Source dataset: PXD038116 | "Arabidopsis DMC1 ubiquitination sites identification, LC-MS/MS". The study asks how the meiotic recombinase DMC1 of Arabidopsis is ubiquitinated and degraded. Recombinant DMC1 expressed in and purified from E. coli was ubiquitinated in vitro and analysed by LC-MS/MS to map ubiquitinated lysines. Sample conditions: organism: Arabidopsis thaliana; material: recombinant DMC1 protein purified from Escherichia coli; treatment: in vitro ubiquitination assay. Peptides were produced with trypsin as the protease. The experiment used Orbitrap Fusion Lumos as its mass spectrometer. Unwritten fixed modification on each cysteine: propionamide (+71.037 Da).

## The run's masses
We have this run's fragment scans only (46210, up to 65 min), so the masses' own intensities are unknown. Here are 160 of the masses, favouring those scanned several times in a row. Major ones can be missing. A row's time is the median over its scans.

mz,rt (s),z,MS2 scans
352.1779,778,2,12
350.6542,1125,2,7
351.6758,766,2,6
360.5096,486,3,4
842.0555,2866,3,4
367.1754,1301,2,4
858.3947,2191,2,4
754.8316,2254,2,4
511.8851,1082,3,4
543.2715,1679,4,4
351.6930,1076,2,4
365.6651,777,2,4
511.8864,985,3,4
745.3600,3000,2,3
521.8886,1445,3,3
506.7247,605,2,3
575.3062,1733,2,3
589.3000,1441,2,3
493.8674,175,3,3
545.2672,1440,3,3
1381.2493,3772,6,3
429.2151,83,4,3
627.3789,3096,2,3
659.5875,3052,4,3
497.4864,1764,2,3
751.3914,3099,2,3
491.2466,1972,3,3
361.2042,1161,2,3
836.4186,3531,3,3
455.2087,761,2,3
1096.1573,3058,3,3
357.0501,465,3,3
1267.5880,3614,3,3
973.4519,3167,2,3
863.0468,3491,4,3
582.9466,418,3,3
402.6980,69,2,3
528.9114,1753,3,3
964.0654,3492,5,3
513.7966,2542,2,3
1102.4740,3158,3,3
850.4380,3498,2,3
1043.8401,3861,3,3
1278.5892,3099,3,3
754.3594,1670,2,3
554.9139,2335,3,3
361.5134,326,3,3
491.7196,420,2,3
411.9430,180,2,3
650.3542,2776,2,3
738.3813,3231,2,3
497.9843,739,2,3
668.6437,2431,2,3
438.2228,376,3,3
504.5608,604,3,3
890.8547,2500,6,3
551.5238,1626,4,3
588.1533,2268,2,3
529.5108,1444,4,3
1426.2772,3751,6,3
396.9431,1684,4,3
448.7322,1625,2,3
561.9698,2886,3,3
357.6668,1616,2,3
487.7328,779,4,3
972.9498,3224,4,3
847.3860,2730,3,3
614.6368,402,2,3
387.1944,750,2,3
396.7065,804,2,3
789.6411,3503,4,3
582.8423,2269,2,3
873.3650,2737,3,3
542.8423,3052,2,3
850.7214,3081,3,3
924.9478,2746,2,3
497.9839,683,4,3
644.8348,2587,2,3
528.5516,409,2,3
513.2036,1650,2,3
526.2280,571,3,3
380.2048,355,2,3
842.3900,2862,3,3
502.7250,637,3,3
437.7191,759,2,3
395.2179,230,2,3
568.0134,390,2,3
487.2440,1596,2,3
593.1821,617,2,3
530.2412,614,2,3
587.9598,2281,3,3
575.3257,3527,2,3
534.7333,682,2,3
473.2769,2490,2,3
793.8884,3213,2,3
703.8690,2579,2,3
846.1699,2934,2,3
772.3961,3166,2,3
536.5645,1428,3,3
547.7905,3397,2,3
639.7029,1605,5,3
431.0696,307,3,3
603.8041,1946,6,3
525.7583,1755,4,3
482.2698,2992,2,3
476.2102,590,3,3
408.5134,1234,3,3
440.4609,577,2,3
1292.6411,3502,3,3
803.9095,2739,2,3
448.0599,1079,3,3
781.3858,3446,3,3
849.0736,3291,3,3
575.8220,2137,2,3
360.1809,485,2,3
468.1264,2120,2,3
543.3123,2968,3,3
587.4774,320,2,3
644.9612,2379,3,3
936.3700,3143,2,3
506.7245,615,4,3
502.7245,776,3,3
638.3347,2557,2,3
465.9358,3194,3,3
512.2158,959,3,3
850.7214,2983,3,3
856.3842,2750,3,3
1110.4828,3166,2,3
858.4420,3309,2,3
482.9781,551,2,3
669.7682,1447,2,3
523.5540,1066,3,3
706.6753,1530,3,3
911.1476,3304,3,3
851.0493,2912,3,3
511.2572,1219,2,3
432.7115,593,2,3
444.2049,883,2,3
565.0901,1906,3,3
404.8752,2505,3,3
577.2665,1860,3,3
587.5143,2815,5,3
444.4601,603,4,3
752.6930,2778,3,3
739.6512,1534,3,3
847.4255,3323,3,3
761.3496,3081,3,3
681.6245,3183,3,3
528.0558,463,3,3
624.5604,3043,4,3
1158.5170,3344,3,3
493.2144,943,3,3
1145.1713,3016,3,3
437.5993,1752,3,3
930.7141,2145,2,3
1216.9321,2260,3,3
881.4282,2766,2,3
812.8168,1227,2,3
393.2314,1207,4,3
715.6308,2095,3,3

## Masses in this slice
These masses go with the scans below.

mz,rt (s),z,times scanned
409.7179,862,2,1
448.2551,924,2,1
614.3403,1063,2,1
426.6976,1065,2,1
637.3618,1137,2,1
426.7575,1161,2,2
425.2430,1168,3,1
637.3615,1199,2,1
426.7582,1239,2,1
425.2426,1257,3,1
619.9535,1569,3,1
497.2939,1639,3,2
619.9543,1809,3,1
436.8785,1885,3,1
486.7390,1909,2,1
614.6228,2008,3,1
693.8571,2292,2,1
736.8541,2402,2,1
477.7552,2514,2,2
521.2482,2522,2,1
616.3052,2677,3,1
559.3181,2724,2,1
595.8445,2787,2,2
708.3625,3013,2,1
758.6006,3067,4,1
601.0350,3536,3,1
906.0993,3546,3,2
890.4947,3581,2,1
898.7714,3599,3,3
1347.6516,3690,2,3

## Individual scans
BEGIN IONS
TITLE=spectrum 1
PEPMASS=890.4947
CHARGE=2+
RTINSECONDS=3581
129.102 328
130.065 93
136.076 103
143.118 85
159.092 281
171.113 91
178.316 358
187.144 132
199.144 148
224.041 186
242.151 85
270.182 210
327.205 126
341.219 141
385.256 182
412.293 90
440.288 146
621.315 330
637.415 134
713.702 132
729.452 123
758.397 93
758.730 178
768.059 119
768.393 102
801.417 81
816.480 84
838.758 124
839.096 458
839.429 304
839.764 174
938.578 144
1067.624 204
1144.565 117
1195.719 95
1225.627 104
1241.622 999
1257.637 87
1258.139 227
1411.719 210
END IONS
Possible peptides: {"VVAVGLPPESMSLDIPR": "90%"}
Fragment assignments: {"199.144": "b2", "270.182": "b3", "327.205": "internal-VAVG", "341.219": "internal-AVGL", "385.256": "y3", "621.315": "y11^2", "1144.565": "y10", "1241.622": "y11", "1411.719": "y13"}

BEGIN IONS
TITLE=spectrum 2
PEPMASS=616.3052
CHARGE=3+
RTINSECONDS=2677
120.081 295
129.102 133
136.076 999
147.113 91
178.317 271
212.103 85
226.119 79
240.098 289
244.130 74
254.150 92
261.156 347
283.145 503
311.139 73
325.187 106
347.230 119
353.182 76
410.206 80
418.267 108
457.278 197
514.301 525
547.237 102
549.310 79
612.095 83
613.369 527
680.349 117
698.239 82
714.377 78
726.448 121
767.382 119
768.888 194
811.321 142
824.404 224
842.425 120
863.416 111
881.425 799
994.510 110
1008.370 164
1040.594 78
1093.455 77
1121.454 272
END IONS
Possible peptides: {"YFDEDHSNLIVGPVNK": "99%"}
Fragment assignments: {"120.081": "imm(F)", "129.102": "y1-18", "136.076": "imm(Y)", "147.113": "y1", "244.130": "y2-17", "254.150": "internal-VGP", "261.156": "y2", "283.145": "a2", "311.139": "b2", "457.278": "y4", "514.301": "y5", "613.369": "y6", "726.448": "y7", "768.888": "y14^2", "842.425": "y15^2", "1008.370": "b8", "1093.455": "a9", "1121.454": "b9"}

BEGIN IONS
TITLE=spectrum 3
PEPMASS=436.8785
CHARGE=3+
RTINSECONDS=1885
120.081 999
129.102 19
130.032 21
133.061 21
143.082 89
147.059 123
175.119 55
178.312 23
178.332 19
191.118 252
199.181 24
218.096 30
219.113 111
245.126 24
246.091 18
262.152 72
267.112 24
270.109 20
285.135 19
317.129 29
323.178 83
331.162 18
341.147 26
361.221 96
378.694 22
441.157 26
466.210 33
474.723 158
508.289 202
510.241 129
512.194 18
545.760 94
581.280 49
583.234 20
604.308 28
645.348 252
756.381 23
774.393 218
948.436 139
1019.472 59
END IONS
Possible peptides: {"FAAACEHFVSR": "99%"}
Fragment assignments: {"120.081": "imm(F)", "143.082": "internal-AA", "175.119": "y1", "191.118": "a2", "218.096": "internal-AC-28", "219.113": "b2", "245.126": "y2-17", "246.091": "internal-AC", "262.152": "y2", "267.112": "internal-EH", "285.135": "internal-HF", "317.129": "internal-AAC", "323.178": "y5^2", "361.221": "y3", "378.694": "y6-18^2", "441.157": "internal-CEH", "466.210": "y7-17^2", "474.723": "y7^2", "508.289": "y4", "510.241": "y8^2", "512.194": "internal-ACEH", "545.760": "y9^2", "581.280": "y10^2", "645.348": "y5", "756.381": "y6-18", "774.393": "y6", "948.436": "y7", "1019.472": "y8"}

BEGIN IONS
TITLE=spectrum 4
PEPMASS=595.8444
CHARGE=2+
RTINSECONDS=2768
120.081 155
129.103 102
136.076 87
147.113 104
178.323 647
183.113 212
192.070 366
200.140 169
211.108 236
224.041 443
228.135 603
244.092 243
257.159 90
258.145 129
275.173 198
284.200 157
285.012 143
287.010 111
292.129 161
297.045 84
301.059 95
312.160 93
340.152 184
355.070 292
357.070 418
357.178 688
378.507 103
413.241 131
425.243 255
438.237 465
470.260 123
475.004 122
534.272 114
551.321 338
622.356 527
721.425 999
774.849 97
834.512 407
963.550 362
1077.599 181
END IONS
Possible peptides: {"LNEIVAIYQK": "99%"}
Fragment assignments: {"129.103": "y1-18", "136.076": "imm(Y)", "147.113": "y1", "200.140": "a2", "211.108": "b2-17", "228.135": "b2", "244.092": "internal-NE", "257.159": "y2-18", "258.145": "y2-17", "275.173": "y2", "284.200": "internal-IVA", "292.129": "internal-YQ", "340.152": "b3-17", "357.178": "b3", "413.241": "internal-EIVA", "438.237": "y3", "470.260": "b4", "551.321": "y4", "622.356": "y5", "721.425": "y6", "834.512": "y7", "963.550": "y8", "1077.599": "y9"}

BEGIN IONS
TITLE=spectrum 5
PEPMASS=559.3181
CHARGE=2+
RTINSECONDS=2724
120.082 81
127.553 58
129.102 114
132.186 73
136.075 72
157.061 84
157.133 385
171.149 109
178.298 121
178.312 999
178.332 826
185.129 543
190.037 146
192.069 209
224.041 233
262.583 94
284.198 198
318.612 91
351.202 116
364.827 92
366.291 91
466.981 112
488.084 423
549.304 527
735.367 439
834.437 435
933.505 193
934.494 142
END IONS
Possible peptides: {"ALVVGEPTFGK": "99%"}
Fragment assignments: {"120.082": "imm(F)", "129.102": "y1-18", "157.133": "a2", "185.129": "b2", "284.198": "b3", "351.202": "y3", "549.304": "y5", "735.367": "y7", "834.437": "y8", "933.505": "y9"}

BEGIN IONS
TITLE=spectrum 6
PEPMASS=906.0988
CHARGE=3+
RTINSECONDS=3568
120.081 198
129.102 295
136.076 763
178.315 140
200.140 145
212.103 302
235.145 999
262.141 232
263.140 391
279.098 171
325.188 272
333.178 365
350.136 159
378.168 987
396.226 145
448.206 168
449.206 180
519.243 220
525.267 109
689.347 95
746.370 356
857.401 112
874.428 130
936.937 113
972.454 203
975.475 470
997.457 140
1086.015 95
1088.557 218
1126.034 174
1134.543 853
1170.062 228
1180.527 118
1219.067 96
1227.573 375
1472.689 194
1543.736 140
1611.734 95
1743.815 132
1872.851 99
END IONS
Possible peptides: no confident match

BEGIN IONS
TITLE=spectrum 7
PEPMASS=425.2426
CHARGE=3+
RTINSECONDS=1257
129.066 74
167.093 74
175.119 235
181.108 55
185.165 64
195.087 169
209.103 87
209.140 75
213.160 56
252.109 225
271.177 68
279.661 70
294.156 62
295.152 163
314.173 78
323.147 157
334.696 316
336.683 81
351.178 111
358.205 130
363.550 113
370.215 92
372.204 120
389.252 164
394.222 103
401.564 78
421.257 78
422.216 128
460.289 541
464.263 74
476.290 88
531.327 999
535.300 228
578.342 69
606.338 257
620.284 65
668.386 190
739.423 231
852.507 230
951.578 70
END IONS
Possible peptides: {"AGGHVLAHAATIR": "99%"}
Fragment assignments: {"129.066": "b2", "167.093": "internal-GH-28", "175.119": "y1", "181.108": "internal-AH-28", "185.165": "internal-VL-28", "195.087": "internal-GH", "209.103": "internal-AH", "213.160": "internal-VL", "252.109": "internal-GGH", "271.177": "y2-17", "294.156": "internal-GHV", "295.152": "a4", "323.147": "b4", "334.696": "y6^2", "351.178": "internal-GGHV", "363.550": "y10^3", "370.215": "y7^2", "372.204": "b8^2", "389.252": "y3", "394.222": "a5", "401.564": "y12^3", "421.257": "internal-HVLA", "422.216": "b5", "460.289": "y4", "476.290": "y9^2", "531.327": "y5", "535.300": "b6", "578.342": "a7", "606.338": "b7", "668.386": "y6", "739.423": "y7", "852.507": "y8", "951.578": "y9"}

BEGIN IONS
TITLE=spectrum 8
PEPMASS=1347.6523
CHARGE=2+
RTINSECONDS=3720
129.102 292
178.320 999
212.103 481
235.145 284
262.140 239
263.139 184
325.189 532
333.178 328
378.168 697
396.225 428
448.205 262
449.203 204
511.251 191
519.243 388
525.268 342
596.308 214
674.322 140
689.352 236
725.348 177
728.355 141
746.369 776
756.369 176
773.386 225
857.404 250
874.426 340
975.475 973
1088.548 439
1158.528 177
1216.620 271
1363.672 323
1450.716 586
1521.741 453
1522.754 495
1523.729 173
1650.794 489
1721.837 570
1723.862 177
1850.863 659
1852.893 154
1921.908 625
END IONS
Possible peptides: {"VYDAPNLAEAEASFQITQGGIADAKD": "99%"}
Fragment assignments: {"212.103": "internal-PN", "235.145": "a2", "262.140": "y2", "263.139": "b2", "325.189": "internal-PNL", "333.178": "y3", "378.168": "b3", "396.225": "internal-APNL", "448.205": "y4", "449.203": "b4", "519.243": "y5", "525.268": "internal-PNLAE", "596.308": "internal-PNLAEA", "689.352": "y7", "728.355": "y8-18", "746.369": "y8", "773.386": "b7", "857.404": "y9-17", "874.426": "y9", "975.475": "y10", "1088.548": "y11", "1216.620": "y12", "1363.672": "y13", "1450.716": "y14", "1521.741": "y15", "1522.754": "y15 iso1", "1650.794": "y16", "1721.837": "y17", "1850.863": "y18", "1921.908": "y19"}

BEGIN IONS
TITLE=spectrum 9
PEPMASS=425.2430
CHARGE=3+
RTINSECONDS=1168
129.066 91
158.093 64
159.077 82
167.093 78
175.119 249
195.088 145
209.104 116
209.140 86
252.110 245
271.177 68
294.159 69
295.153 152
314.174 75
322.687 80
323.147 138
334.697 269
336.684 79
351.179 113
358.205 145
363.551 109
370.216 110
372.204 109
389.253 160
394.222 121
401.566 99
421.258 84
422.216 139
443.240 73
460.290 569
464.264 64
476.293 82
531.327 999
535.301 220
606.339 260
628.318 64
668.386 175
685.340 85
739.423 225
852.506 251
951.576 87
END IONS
Same precursor as scan 7. Shared peaks include scan 7's y6^2, y7, y7^2, y8, y9, y9^2, y10^3 and y12^3.
Possible peptides: {"AGGHVLAHAATIR": "99%"}
Fragment assignments: {"129.066": "b2", "158.093": "a3", "167.093": "internal-GH-28", "175.119": "y1", "195.088": "internal-GH", "209.104": "internal-AH", "252.110": "internal-GGH", "271.177": "y2-17", "294.159": "internal-GHV", "295.153": "a4", "323.147": "b4", "334.697": "y6^2", "351.179": "internal-GGHV", "363.551": "y10^3", "370.216": "y7^2", "372.204": "b8^2", "389.253": "y3", "394.222": "a5", "401.566": "y12^3", "421.258": "internal-HVLA", "422.216": "b5", "443.240": "b10^2", "460.290": "y4", "476.293": "y9^2", "531.327": "y5", "535.301": "b6", "606.339": "b7", "668.386": "y6", "739.423": "y7", "852.506": "y8", "951.576": "y9"}

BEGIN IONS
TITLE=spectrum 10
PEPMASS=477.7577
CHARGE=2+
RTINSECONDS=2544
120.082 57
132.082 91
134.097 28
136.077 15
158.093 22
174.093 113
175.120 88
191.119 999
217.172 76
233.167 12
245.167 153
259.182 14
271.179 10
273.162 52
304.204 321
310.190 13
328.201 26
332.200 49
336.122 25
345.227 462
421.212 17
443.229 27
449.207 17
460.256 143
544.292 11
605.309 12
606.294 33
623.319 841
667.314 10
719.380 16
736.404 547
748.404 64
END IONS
Possible peptides: {"AFVEYGIR": "90%"}
Fragment assignments: {"120.082": "imm(F)", "136.077": "imm(Y)", "158.093": "y1-17", "175.120": "y1", "191.119": "a2", "271.179": "y2-17", "328.201": "y3-17", "345.227": "y3", "667.314": "b6", "719.380": "y6-17", "736.404": "y6"}

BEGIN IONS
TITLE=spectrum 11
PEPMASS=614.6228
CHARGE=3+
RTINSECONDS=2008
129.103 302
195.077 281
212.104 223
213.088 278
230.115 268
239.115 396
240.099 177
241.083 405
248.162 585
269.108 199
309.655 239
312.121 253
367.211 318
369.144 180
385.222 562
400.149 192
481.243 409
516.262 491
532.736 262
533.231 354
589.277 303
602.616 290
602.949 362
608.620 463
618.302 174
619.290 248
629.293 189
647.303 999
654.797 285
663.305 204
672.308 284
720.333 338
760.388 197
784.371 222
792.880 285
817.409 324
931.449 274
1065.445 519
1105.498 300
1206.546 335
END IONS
Possible peptides: {"QEAGIHTCNGLMMHTK": "99%"}
Fragment assignments: {"129.103": "y1-18", "230.115": "a2", "239.115": "internal-HT", "240.099": "b2-18", "241.083": "b2-17", "248.162": "y2", "269.108": "internal-MH", "309.655": "b6-18^2", "312.121": "b3-17", "367.211": "y3-18", "369.144": "b4-17", "385.222": "y3", "400.149": "internal-MMH", "481.243": "b5-18", "516.262": "y4", "532.736": "b10-18^2", "533.231": "b10-17^2", "589.277": "b11-18^2", "608.620": "precursor-18^3", "618.302": "b6-18", "619.290": "b6-17", "629.293": "y5-18", "647.303": "y5", "654.797": "b12-18^2", "663.305": "y11-18^2", "672.308": "y11^2", "720.333": "b7-17", "760.388": "y6", "784.371": "y14-17^2", "792.880": "y14^2", "817.409": "y7", "931.449": "y8", "1065.445": "b10-17", "1105.498": "y9", "1206.546": "y10"}

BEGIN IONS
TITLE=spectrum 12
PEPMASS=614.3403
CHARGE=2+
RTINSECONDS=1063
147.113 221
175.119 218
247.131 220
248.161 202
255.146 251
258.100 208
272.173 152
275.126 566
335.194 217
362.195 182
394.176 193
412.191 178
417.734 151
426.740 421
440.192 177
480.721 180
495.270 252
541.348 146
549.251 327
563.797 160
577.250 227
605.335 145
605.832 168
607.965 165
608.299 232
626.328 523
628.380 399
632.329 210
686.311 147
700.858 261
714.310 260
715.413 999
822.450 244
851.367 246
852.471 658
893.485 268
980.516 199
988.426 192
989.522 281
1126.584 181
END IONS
Possible peptides: {"RTEPAAPVASTK": "99%"}
Fragment assignments: {"147.113": "y1", "248.161": "y2", "335.194": "y3", "362.195": "b7^2", "605.335": "precursor-18^2", "605.832": "precursor-17^2", "626.328": "b6", "822.450": "b8", "893.485": "b9", "980.516": "b10"}

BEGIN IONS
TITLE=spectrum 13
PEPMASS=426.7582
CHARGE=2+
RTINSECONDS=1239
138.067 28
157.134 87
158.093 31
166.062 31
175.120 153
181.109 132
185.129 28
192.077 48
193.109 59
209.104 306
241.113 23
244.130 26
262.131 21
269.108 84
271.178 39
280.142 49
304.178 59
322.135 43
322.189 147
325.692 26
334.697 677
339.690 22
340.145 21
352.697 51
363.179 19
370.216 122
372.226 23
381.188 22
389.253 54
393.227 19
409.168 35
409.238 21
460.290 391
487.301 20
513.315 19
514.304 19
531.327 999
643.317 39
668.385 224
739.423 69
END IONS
Against scan 7, this peptide measures about 421.20 Da lighter. Shared peaks include that scan's y1, y3, y4, y5, y6, y6^2, y7 and y7^2. Moved by the same mass: scan 7's b7 to 185.129 (b2 here).
Possible peptides: {"LAHAATIR": "99%"}
Fragment assignments: {"157.134": "a2", "158.093": "y1-17", "175.120": "y1", "181.109": "internal-AH-28", "185.129": "b2", "209.104": "internal-AH", "244.130": "internal-AAT", "271.178": "y2-17", "280.142": "internal-AHA", "304.178": "b3-18", "322.189": "b3", "325.692": "y6-18^2", "334.697": "y6^2", "370.216": "y7^2", "372.226": "y3-17", "381.188": "internal-HAAT", "389.253": "y3", "393.227": "b4", "460.290": "y4", "513.315": "y5-18", "514.304": "y5-17", "531.327": "y5", "668.385": "y6", "739.423": "y7"}

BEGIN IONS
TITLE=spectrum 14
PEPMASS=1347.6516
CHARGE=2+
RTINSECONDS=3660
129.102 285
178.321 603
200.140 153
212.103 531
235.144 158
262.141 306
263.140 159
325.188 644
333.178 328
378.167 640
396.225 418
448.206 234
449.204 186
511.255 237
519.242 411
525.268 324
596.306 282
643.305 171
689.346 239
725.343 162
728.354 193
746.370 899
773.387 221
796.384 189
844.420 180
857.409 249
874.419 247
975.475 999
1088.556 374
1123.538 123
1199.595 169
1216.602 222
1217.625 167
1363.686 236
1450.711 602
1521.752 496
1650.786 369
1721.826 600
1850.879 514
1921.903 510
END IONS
The same precursor as scan 8. Shared peaks include that scan's y12, y13, y14, y15, y16, y17, y18 and y19.
Possible peptides: {"VYDAPNLAEAEASFQITQGGIADAKD": "99%"}
Fragment assignments: {"200.140": "internal-AK", "212.103": "internal-PN", "235.144": "a2", "262.141": "y2", "263.140": "b2", "325.188": "internal-PNL", "333.178": "y3", "378.167": "b3", "396.225": "internal-APNL", "448.206": "y4", "449.204": "b4", "519.242": "y5", "525.268": "internal-PNLAE", "596.306": "internal-PNLAEA", "689.346": "y7", "728.354": "y8-18", "746.370": "y8", "773.387": "b7", "844.420": "b8", "857.409": "y9-17", "874.419": "y9", "975.475": "y10", "1088.556": "y11", "1123.538": "y22^2", "1199.595": "y12-17", "1216.602": "y12", "1363.686": "y13", "1450.711": "y14", "1521.752": "y15", "1650.786": "y16", "1721.826": "y17", "1850.879": "y18", "1921.903": "y19"}

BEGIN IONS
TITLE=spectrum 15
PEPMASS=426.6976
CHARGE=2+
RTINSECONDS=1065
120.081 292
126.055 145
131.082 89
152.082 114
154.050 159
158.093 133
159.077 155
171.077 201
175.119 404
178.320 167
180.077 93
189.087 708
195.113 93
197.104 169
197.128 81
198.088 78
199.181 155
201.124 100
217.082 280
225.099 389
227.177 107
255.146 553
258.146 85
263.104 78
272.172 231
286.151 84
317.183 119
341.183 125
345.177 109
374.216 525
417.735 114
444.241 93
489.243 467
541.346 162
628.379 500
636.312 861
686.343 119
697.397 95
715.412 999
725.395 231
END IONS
Possible peptides: {"SEFDAQR": "95%"}
Fragment assignments: {"120.081": "imm(F)", "158.093": "y1-17", "175.119": "y1", "189.087": "a2", "217.082": "b2", "286.151": "y2-17", "374.216": "y3", "489.243": "y4", "636.312": "y5"}

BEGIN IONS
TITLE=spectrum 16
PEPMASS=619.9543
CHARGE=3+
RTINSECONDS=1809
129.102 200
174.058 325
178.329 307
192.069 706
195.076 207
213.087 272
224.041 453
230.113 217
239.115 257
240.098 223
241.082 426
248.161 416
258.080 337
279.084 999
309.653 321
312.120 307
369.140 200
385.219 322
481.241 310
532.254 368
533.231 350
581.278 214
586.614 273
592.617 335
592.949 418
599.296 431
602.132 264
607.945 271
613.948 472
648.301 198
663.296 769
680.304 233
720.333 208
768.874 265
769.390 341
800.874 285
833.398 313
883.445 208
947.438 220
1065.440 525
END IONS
Against scan 11, the neutral mass is about 15.99 Da heavier. Shared peaks include scan 11's y2 and y3. Moved by the same mass, divided by the ion's charge: scan 11's y4 to 532.254, y5 to 663.296, y7 to 833.398, y8 to 947.438, y11^2 to 680.304.
Possible peptides: {"QEAGIHTCNGLMM[Oxidation]HTK": "95%"}
Fragment assignments: {"129.102": "y1-18", "230.113": "a2", "239.115": "internal-HT", "240.098": "b2-18", "241.082": "b2-17", "248.161": "y2", "279.084": "internal-MM[Oxidation]", "309.653": "b6-18^2", "312.120": "b3-17", "369.140": "b4-17", "385.219": "y3", "481.241": "b5-18", "532.254": "y4", "533.231": "b10-17^2", "599.296": "y5-64", "613.948": "precursor-18^3", "648.301": "y11-64^2", "663.296": "y5", "680.304": "y11^2", "720.333": "b7-17", "768.874": "y14-64^2", "800.874": "y14^2", "833.398": "y7", "883.445": "y8-64", "947.438": "y8", "1065.440": "b10-17"}

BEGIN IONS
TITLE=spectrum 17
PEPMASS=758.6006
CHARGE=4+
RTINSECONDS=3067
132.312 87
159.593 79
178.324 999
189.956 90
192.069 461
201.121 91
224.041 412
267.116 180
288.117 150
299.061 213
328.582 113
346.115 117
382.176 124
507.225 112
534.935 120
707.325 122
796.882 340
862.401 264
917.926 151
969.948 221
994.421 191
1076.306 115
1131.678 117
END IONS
Possible peptides: {"YMQGQVTADVSQMAEDQHLLAAHCDAK": "60%"}
Fragment assignments: {"201.121": "y2-17", "267.116": "a2", "507.225": "y4", "707.325": "b6", "796.882": "y14^2", "862.401": "y15^2", "917.926": "y16-17^2", "969.948": "y17^2"}

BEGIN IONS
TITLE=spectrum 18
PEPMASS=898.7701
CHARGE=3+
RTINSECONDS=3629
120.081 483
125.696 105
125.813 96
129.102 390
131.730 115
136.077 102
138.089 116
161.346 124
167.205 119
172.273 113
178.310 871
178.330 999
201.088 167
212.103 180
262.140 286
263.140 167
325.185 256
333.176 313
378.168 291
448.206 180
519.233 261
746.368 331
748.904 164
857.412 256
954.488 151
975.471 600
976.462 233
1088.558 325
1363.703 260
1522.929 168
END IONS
Same neutral mass as scan 14, at another charge. The peaks in common include scan 14's y2, y3, y4, y5, y8, y10, y11 and y13.
Possible peptides: {"VYDAPNLAEAEASFQITQGGIADAKD": "90%"}
Fragment assignments: {"120.081": "imm(F)", "136.077": "imm(Y)", "201.088": "internal-AE", "212.103": "internal-PN", "262.140": "y2", "263.140": "b2", "325.185": "internal-PNL", "333.176": "y3", "378.168": "b3", "448.206": "y4", "519.233": "y5", "746.368": "y8", "857.412": "y9-17", "975.471": "y10", "1088.558": "y11", "1363.703": "y13"}

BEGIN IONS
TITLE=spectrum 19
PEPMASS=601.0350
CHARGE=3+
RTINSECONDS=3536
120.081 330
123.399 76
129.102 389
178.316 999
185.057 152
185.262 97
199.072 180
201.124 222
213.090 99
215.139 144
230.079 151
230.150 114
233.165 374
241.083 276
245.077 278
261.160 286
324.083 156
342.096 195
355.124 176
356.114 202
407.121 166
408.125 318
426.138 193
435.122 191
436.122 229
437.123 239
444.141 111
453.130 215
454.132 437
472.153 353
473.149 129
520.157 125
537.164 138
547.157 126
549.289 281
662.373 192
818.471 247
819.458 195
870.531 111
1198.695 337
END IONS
Possible peptides: {"LFLTKPLGIGVLTTAEK": "90%"}
Fragment assignments: {"120.081": "imm(F)", "129.102": "y1-18", "233.165": "a2", "261.160": "b2", "549.289": "y5", "662.373": "y6", "818.471": "y8", "870.531": "b8", "1198.695": "y12"}

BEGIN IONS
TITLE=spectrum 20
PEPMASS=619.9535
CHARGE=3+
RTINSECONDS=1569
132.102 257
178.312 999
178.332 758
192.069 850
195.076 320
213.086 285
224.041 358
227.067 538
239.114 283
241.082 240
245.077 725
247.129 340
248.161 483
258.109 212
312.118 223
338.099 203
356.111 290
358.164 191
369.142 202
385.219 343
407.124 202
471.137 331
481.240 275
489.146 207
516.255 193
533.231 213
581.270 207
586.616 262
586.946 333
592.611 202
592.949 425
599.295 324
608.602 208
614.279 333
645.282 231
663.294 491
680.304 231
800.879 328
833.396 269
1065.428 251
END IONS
The same precursor as scan 16, but 4 min earlier. A modification may sit on another residue here, which would move the fragments between the two sites. Recurring here: that scan's y2, y3, y5, y7, y11^2 and y14^2.
Possible peptides: {"QEAGIHTCNGLM[Oxidation]MHTK": "80%", "QEAGIHTCNGLMM[Oxidation]HTK": "10%"}
Same sequence; the site is what is uncertain.
Fragment assignments for the leading candidate: {"241.082": "b2-17", "248.161": "y2", "258.109": "b2", "312.118": "b3-17", "369.142": "b4-17", "385.219": "y3", "481.240": "b5-18", "516.255": "y4", "533.231": "b10-17^2", "599.295": "y5-64", "614.279": "precursor-17^3", "645.282": "y5-18", "663.294": "y5", "680.304": "y11^2", "800.879": "y14^2", "833.396": "y7", "1065.428": "b10-17"}

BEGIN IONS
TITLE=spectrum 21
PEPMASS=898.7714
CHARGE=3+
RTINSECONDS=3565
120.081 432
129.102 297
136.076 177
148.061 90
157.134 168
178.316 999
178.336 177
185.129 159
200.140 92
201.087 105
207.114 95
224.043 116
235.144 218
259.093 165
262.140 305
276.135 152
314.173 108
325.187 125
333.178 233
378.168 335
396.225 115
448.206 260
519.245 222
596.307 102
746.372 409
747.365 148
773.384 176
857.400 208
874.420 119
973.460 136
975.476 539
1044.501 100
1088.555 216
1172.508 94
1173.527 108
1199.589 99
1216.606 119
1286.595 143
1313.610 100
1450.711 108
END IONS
The same neutral mass as scan 8, in a different charge state, but 3 min earlier. Shared peaks include scan 8's y4, y5, y8, y9, y10, y11, y12 and y14.
Possible peptides: {"VYDAPNLAEAEASFQITQGGIADAKD": "99%"}
Fragment assignments: {"120.081": "imm(F)", "136.076": "imm(Y)", "157.134": "internal-LA-28", "185.129": "internal-LA", "200.140": "internal-AK", "201.087": "internal-AE", "235.144": "a2", "262.140": "y2", "276.135": "internal-FQ", "314.173": "internal-LAE", "325.187": "internal-PNL", "333.178": "y3", "378.168": "b3", "396.225": "internal-APNL", "448.206": "y4", "519.245": "y5", "596.307": "internal-PNLAEA", "746.372": "y8", "773.384": "b7", "857.400": "y9-17", "874.420": "y9", "973.460": "b9", "975.476": "y10", "1044.501": "b10", "1088.555": "y11", "1173.527": "b11", "1199.589": "y12-17", "1216.606": "y12", "1313.610": "b13-18", "1450.711": "y14"}

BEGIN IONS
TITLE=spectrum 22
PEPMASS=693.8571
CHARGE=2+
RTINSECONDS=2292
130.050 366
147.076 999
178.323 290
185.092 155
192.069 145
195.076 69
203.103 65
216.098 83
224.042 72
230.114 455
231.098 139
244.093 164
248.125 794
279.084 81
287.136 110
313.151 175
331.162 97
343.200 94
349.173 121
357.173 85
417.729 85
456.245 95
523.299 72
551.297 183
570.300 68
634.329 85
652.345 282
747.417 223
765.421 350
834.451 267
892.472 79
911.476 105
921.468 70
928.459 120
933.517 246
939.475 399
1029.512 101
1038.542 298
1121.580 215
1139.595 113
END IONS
Possible peptides: {"TQLAHTLCVTTQ": "99%"}
Fragment assignments: {"130.050": "y1-17", "147.076": "y1", "185.092": "internal-TT-18", "203.103": "internal-TT", "230.114": "b2", "231.098": "y2-17", "248.125": "y2", "331.162": "y3-18", "343.200": "b3", "349.173": "y3", "523.299": "a5", "551.297": "b5", "570.300": "b10^2", "634.329": "b6-18", "652.345": "b6", "747.417": "b7-18", "765.421": "b7", "911.476": "a8", "921.468": "b8-18", "939.475": "b8", "1038.542": "b9", "1121.580": "b10-18", "1139.595": "b10"}

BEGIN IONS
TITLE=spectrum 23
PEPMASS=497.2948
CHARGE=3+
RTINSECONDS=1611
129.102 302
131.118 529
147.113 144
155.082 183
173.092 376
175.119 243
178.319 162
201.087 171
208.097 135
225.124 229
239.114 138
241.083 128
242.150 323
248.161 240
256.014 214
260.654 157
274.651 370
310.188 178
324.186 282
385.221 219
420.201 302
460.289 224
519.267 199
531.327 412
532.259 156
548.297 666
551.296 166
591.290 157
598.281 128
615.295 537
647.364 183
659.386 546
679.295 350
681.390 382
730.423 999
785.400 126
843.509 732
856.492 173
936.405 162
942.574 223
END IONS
Possible peptides: {"KPAGGHVLAQAATIR": "75%"}
Fragment assignments: {"155.082": "internal-AT-18", "173.092": "internal-AT", "175.119": "y1", "274.651": "b6^2", "324.186": "b7^2", "420.201": "internal-PAGGH", "460.289": "y4", "519.267": "internal-PAGGHV", "531.327": "y5", "548.297": "b6", "647.364": "b7", "659.386": "y6", "681.390": "y14^2", "730.423": "y7", "843.509": "y8", "942.574": "y9"}

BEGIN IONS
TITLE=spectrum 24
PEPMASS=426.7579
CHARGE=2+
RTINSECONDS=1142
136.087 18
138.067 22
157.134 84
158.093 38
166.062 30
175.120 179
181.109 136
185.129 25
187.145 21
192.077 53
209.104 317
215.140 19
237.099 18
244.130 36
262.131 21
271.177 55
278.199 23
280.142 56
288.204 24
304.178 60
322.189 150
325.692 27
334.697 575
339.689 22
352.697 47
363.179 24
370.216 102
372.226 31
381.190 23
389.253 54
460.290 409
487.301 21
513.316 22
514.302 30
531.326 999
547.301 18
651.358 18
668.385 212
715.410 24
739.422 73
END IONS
Same precursor as scan 13, but 2 min earlier. The peaks in common include scan 13's y1, y3, y4, y5, y6, y6^2, y7 and y7^2.
Possible peptides: {"LAHAATIR": "99%"}
Fragment assignments: {"157.134": "a2", "158.093": "y1-17", "175.120": "y1", "181.109": "internal-AH-28", "185.129": "b2", "187.145": "internal-TI-28", "209.104": "internal-AH", "215.140": "internal-TI", "244.130": "internal-AAT", "271.177": "y2-17", "280.142": "internal-AHA", "288.204": "y2", "304.178": "b3-18", "322.189": "b3", "325.692": "y6-18^2", "334.697": "y6^2", "370.216": "y7^2", "372.226": "y3-17", "381.190": "internal-HAAT", "389.253": "y3", "460.290": "y4", "513.316": "y5-18", "514.302": "y5-17", "531.326": "y5", "547.301": "b6-18", "651.358": "y6-17", "668.385": "y6", "739.422": "y7"}

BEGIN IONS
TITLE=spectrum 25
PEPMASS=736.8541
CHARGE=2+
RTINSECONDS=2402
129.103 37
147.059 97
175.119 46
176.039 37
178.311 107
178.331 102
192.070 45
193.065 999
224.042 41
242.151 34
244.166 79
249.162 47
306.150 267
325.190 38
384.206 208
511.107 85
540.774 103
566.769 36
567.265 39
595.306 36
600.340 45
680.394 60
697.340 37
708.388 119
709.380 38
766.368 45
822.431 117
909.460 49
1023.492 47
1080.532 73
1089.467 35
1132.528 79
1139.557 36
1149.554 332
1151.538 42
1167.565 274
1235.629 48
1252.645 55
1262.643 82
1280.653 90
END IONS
Possible peptides: {"VFHPNINSNGSIC": "99%"}
Fragment assignments: {"193.065": "y1", "306.150": "y2", "325.190": "internal-PNI", "384.206": "b3", "540.774": "b10^2", "595.306": "b5", "680.394": "a6", "708.388": "b6", "822.431": "b7", "909.460": "b8", "1023.492": "b9", "1080.532": "b10", "1149.554": "b11-18", "1167.565": "b11", "1262.643": "b12-18", "1280.653": "b12"}

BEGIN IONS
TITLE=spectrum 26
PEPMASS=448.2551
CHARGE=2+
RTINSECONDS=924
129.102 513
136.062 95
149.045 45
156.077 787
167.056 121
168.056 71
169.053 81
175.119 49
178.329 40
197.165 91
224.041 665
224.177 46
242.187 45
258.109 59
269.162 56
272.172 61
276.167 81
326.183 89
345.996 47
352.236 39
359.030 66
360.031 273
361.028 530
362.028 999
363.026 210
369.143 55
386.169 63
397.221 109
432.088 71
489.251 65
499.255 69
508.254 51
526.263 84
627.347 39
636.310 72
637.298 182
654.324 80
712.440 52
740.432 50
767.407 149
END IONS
Possible peptides: {"KLQEAGIH": "99%"}
Fragment assignments: {"156.077": "y1", "224.177": "b2-18", "242.187": "b2", "258.109": "internal-EAG", "269.162": "y2", "326.183": "y3", "352.236": "b3-18", "386.169": "internal-QEAG", "397.221": "y4", "508.254": "y5-18", "526.263": "y5", "627.347": "b6", "636.310": "y6-18", "637.298": "y6-17", "654.324": "y6", "712.440": "a7", "740.432": "b7", "767.407": "y7"}

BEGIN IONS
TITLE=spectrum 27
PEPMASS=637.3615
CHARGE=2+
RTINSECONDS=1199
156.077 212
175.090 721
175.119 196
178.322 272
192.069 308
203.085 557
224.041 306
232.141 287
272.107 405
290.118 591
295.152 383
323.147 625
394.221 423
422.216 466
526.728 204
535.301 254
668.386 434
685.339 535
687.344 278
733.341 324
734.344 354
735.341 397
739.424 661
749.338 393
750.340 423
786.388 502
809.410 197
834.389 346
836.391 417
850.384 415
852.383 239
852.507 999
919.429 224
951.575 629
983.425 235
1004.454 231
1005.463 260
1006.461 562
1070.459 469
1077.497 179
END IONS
Same neutral mass as scan 9, at another charge. Recurring here: that scan's b4, b5, b6, y1, y6, y7, y8 and y9.
Possible peptides: {"AGGHVLAHAATIR": "90%"}
Fragment assignments: {"175.119": "y1", "295.152": "a4", "323.147": "b4", "394.221": "a5", "422.216": "b5", "535.301": "b6", "668.386": "y6", "739.424": "y7", "852.507": "y8", "951.575": "y9"}

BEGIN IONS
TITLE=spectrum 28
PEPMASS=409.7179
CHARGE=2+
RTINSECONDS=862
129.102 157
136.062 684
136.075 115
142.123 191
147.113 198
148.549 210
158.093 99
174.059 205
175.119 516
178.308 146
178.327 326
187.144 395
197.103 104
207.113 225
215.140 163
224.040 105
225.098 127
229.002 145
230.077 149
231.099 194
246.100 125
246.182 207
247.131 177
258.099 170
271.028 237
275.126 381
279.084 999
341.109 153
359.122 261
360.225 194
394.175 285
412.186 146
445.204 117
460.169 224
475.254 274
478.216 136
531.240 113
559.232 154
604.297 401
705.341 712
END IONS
Possible peptides: {"LTEDNVK": "99%"}
Fragment assignments: {"129.102": "y1-18", "147.113": "y1", "187.144": "a2", "215.140": "b2", "246.182": "y2", "341.109": "internal-EDN-18", "359.122": "internal-EDN", "360.225": "y3", "460.169": "internal-TEDN", "475.254": "y4", "604.297": "y5", "705.341": "y6"}

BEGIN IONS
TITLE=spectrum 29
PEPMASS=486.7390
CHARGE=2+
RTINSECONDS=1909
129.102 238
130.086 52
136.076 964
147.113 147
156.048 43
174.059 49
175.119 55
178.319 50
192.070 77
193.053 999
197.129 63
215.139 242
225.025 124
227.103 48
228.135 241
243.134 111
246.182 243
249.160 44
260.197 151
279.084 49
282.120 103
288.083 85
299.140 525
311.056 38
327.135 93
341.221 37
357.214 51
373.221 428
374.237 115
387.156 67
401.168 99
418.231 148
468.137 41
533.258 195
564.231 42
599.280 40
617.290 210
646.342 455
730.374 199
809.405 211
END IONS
Possible peptides: {"YYIDGDVK": "99%"}
Fragment assignments: {"129.102": "y1-18", "130.086": "y1-17", "136.076": "imm(Y)", "147.113": "y1", "246.182": "y2", "288.083": "internal-DGD", "299.140": "a2", "327.135": "b2", "401.168": "internal-IDGD", "418.231": "y4", "533.258": "y5", "646.342": "y6", "809.405": "y7"}

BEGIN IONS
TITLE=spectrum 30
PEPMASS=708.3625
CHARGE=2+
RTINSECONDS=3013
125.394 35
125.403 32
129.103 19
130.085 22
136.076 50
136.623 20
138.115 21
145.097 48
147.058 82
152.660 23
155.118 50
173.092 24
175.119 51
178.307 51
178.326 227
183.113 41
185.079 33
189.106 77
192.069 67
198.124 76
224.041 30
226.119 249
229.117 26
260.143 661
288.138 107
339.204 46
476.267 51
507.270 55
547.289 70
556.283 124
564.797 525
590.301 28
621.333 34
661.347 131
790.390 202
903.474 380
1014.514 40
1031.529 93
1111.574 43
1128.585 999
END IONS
Possible peptides: {"CLPQLENAGMLR": "99%"}
Fragment assignments: {"147.058": "a1", "175.119": "y1", "198.124": "internal-PQ-28", "226.119": "internal-PQ", "260.143": "a2", "288.138": "b2", "339.204": "internal-LPQ", "476.267": "y4", "507.270": "y9-18^2", "556.283": "y10-17^2", "564.797": "y10^2", "621.333": "y11^2", "661.347": "y6", "790.390": "y7", "903.474": "y8", "1014.514": "y9-17", "1031.529": "y9", "1128.585": "y10"}

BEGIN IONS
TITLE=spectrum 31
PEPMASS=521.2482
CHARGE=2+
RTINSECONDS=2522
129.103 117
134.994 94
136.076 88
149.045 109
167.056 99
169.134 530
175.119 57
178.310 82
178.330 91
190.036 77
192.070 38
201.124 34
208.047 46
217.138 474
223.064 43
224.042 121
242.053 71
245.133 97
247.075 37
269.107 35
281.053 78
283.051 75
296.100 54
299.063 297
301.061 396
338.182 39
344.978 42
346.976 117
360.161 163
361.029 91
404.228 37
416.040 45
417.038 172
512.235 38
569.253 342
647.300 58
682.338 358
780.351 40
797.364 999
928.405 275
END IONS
Possible peptides: {"LMDLGCYR": "99%"}
Fragment assignments: {"136.076": "imm(Y)", "175.119": "y1", "217.138": "a2", "245.133": "b2", "247.075": "internal-MD", "338.182": "y2", "360.161": "b3", "512.235": "y3", "569.253": "y4", "682.338": "y5", "797.364": "y6", "928.405": "y7"}

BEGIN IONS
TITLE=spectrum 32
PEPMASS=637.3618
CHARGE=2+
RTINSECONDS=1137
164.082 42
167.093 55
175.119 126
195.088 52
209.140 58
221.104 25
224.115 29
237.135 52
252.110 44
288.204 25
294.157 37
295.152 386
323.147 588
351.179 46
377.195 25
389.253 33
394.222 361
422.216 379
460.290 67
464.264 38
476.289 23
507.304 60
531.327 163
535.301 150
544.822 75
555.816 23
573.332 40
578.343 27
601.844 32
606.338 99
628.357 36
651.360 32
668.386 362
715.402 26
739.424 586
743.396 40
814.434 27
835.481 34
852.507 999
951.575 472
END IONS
Same precursor as scan 27. The peaks in common include scan 27's b4, b5, b6, y1, y6, y7, y8 and y9.
Possible peptides: {"AGGHVLAHAATIR": "99%"}
Fragment assignments: {"167.093": "internal-GH-28", "175.119": "y1", "195.088": "internal-GH", "209.140": "internal-HV-28", "237.135": "internal-HV", "252.110": "internal-GGH", "288.204": "y2", "294.157": "internal-GHV", "295.152": "a4", "323.147": "b4", "351.179": "internal-GGHV", "389.253": "y3", "394.222": "a5", "422.216": "b5", "460.290": "y4", "476.289": "y9^2", "507.304": "a6", "531.327": "y5", "535.301": "b6", "544.822": "y10^2", "573.332": "y11^2", "578.343": "a7", "601.844": "y12^2", "606.338": "b7", "628.357": "precursor-18^2", "651.360": "y6-17", "668.386": "y6", "715.402": "a8", "739.424": "y7", "743.396": "b8", "814.434": "b9", "835.481": "y8-17", "852.507": "y8", "951.575": "y9"}

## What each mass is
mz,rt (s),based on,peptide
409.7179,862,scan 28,LTEDNVK
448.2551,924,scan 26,KLQEAGIH
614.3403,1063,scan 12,RTEPAAPVASTK
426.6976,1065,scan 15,SEFDAQR
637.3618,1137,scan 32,AGGHVLAHAATIR
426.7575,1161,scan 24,LAHAATIR
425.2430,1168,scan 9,AGGHVLAHAATIR
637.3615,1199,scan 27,AGGHVLAHAATIR
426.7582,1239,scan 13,LAHAATIR
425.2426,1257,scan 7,AGGHVLAHAATIR
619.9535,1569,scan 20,QEAGIHTCNGLM[Oxidation]MHTK (site uncertain)
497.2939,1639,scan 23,KPAGGHVLAQAATIR (uncertain)
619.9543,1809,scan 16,QEAGIHTCNGLMM[Oxidation]HTK
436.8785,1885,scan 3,FAAACEHFVSR
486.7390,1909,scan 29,YYIDGDVK
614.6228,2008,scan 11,QEAGIHTCNGLMMHTK
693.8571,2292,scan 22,TQLAHTLCVTTQ
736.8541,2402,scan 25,VFHPNINSNGSIC
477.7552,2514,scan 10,AFVEYGIR
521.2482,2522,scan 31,LMDLGCYR
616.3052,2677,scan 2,YFDEDHSNLIVGPVNK
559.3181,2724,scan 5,ALVVGEPTFGK
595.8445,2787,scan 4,LNEIVAIYQK
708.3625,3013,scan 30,CLPQLENAGMLR
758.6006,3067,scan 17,YMQGQVTADVSQMAEDQHLLAAHCDAK (uncertain)
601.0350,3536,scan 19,LFLTKPLGIGVLTTAEK
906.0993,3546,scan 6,not assigned
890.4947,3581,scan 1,VVAVGLPPESMSLDIPR
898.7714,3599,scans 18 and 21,VYDAPNLAEAEASFQITQGGIADAKD
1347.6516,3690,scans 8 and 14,VYDAPNLAEAEASFQITQGGIADAKD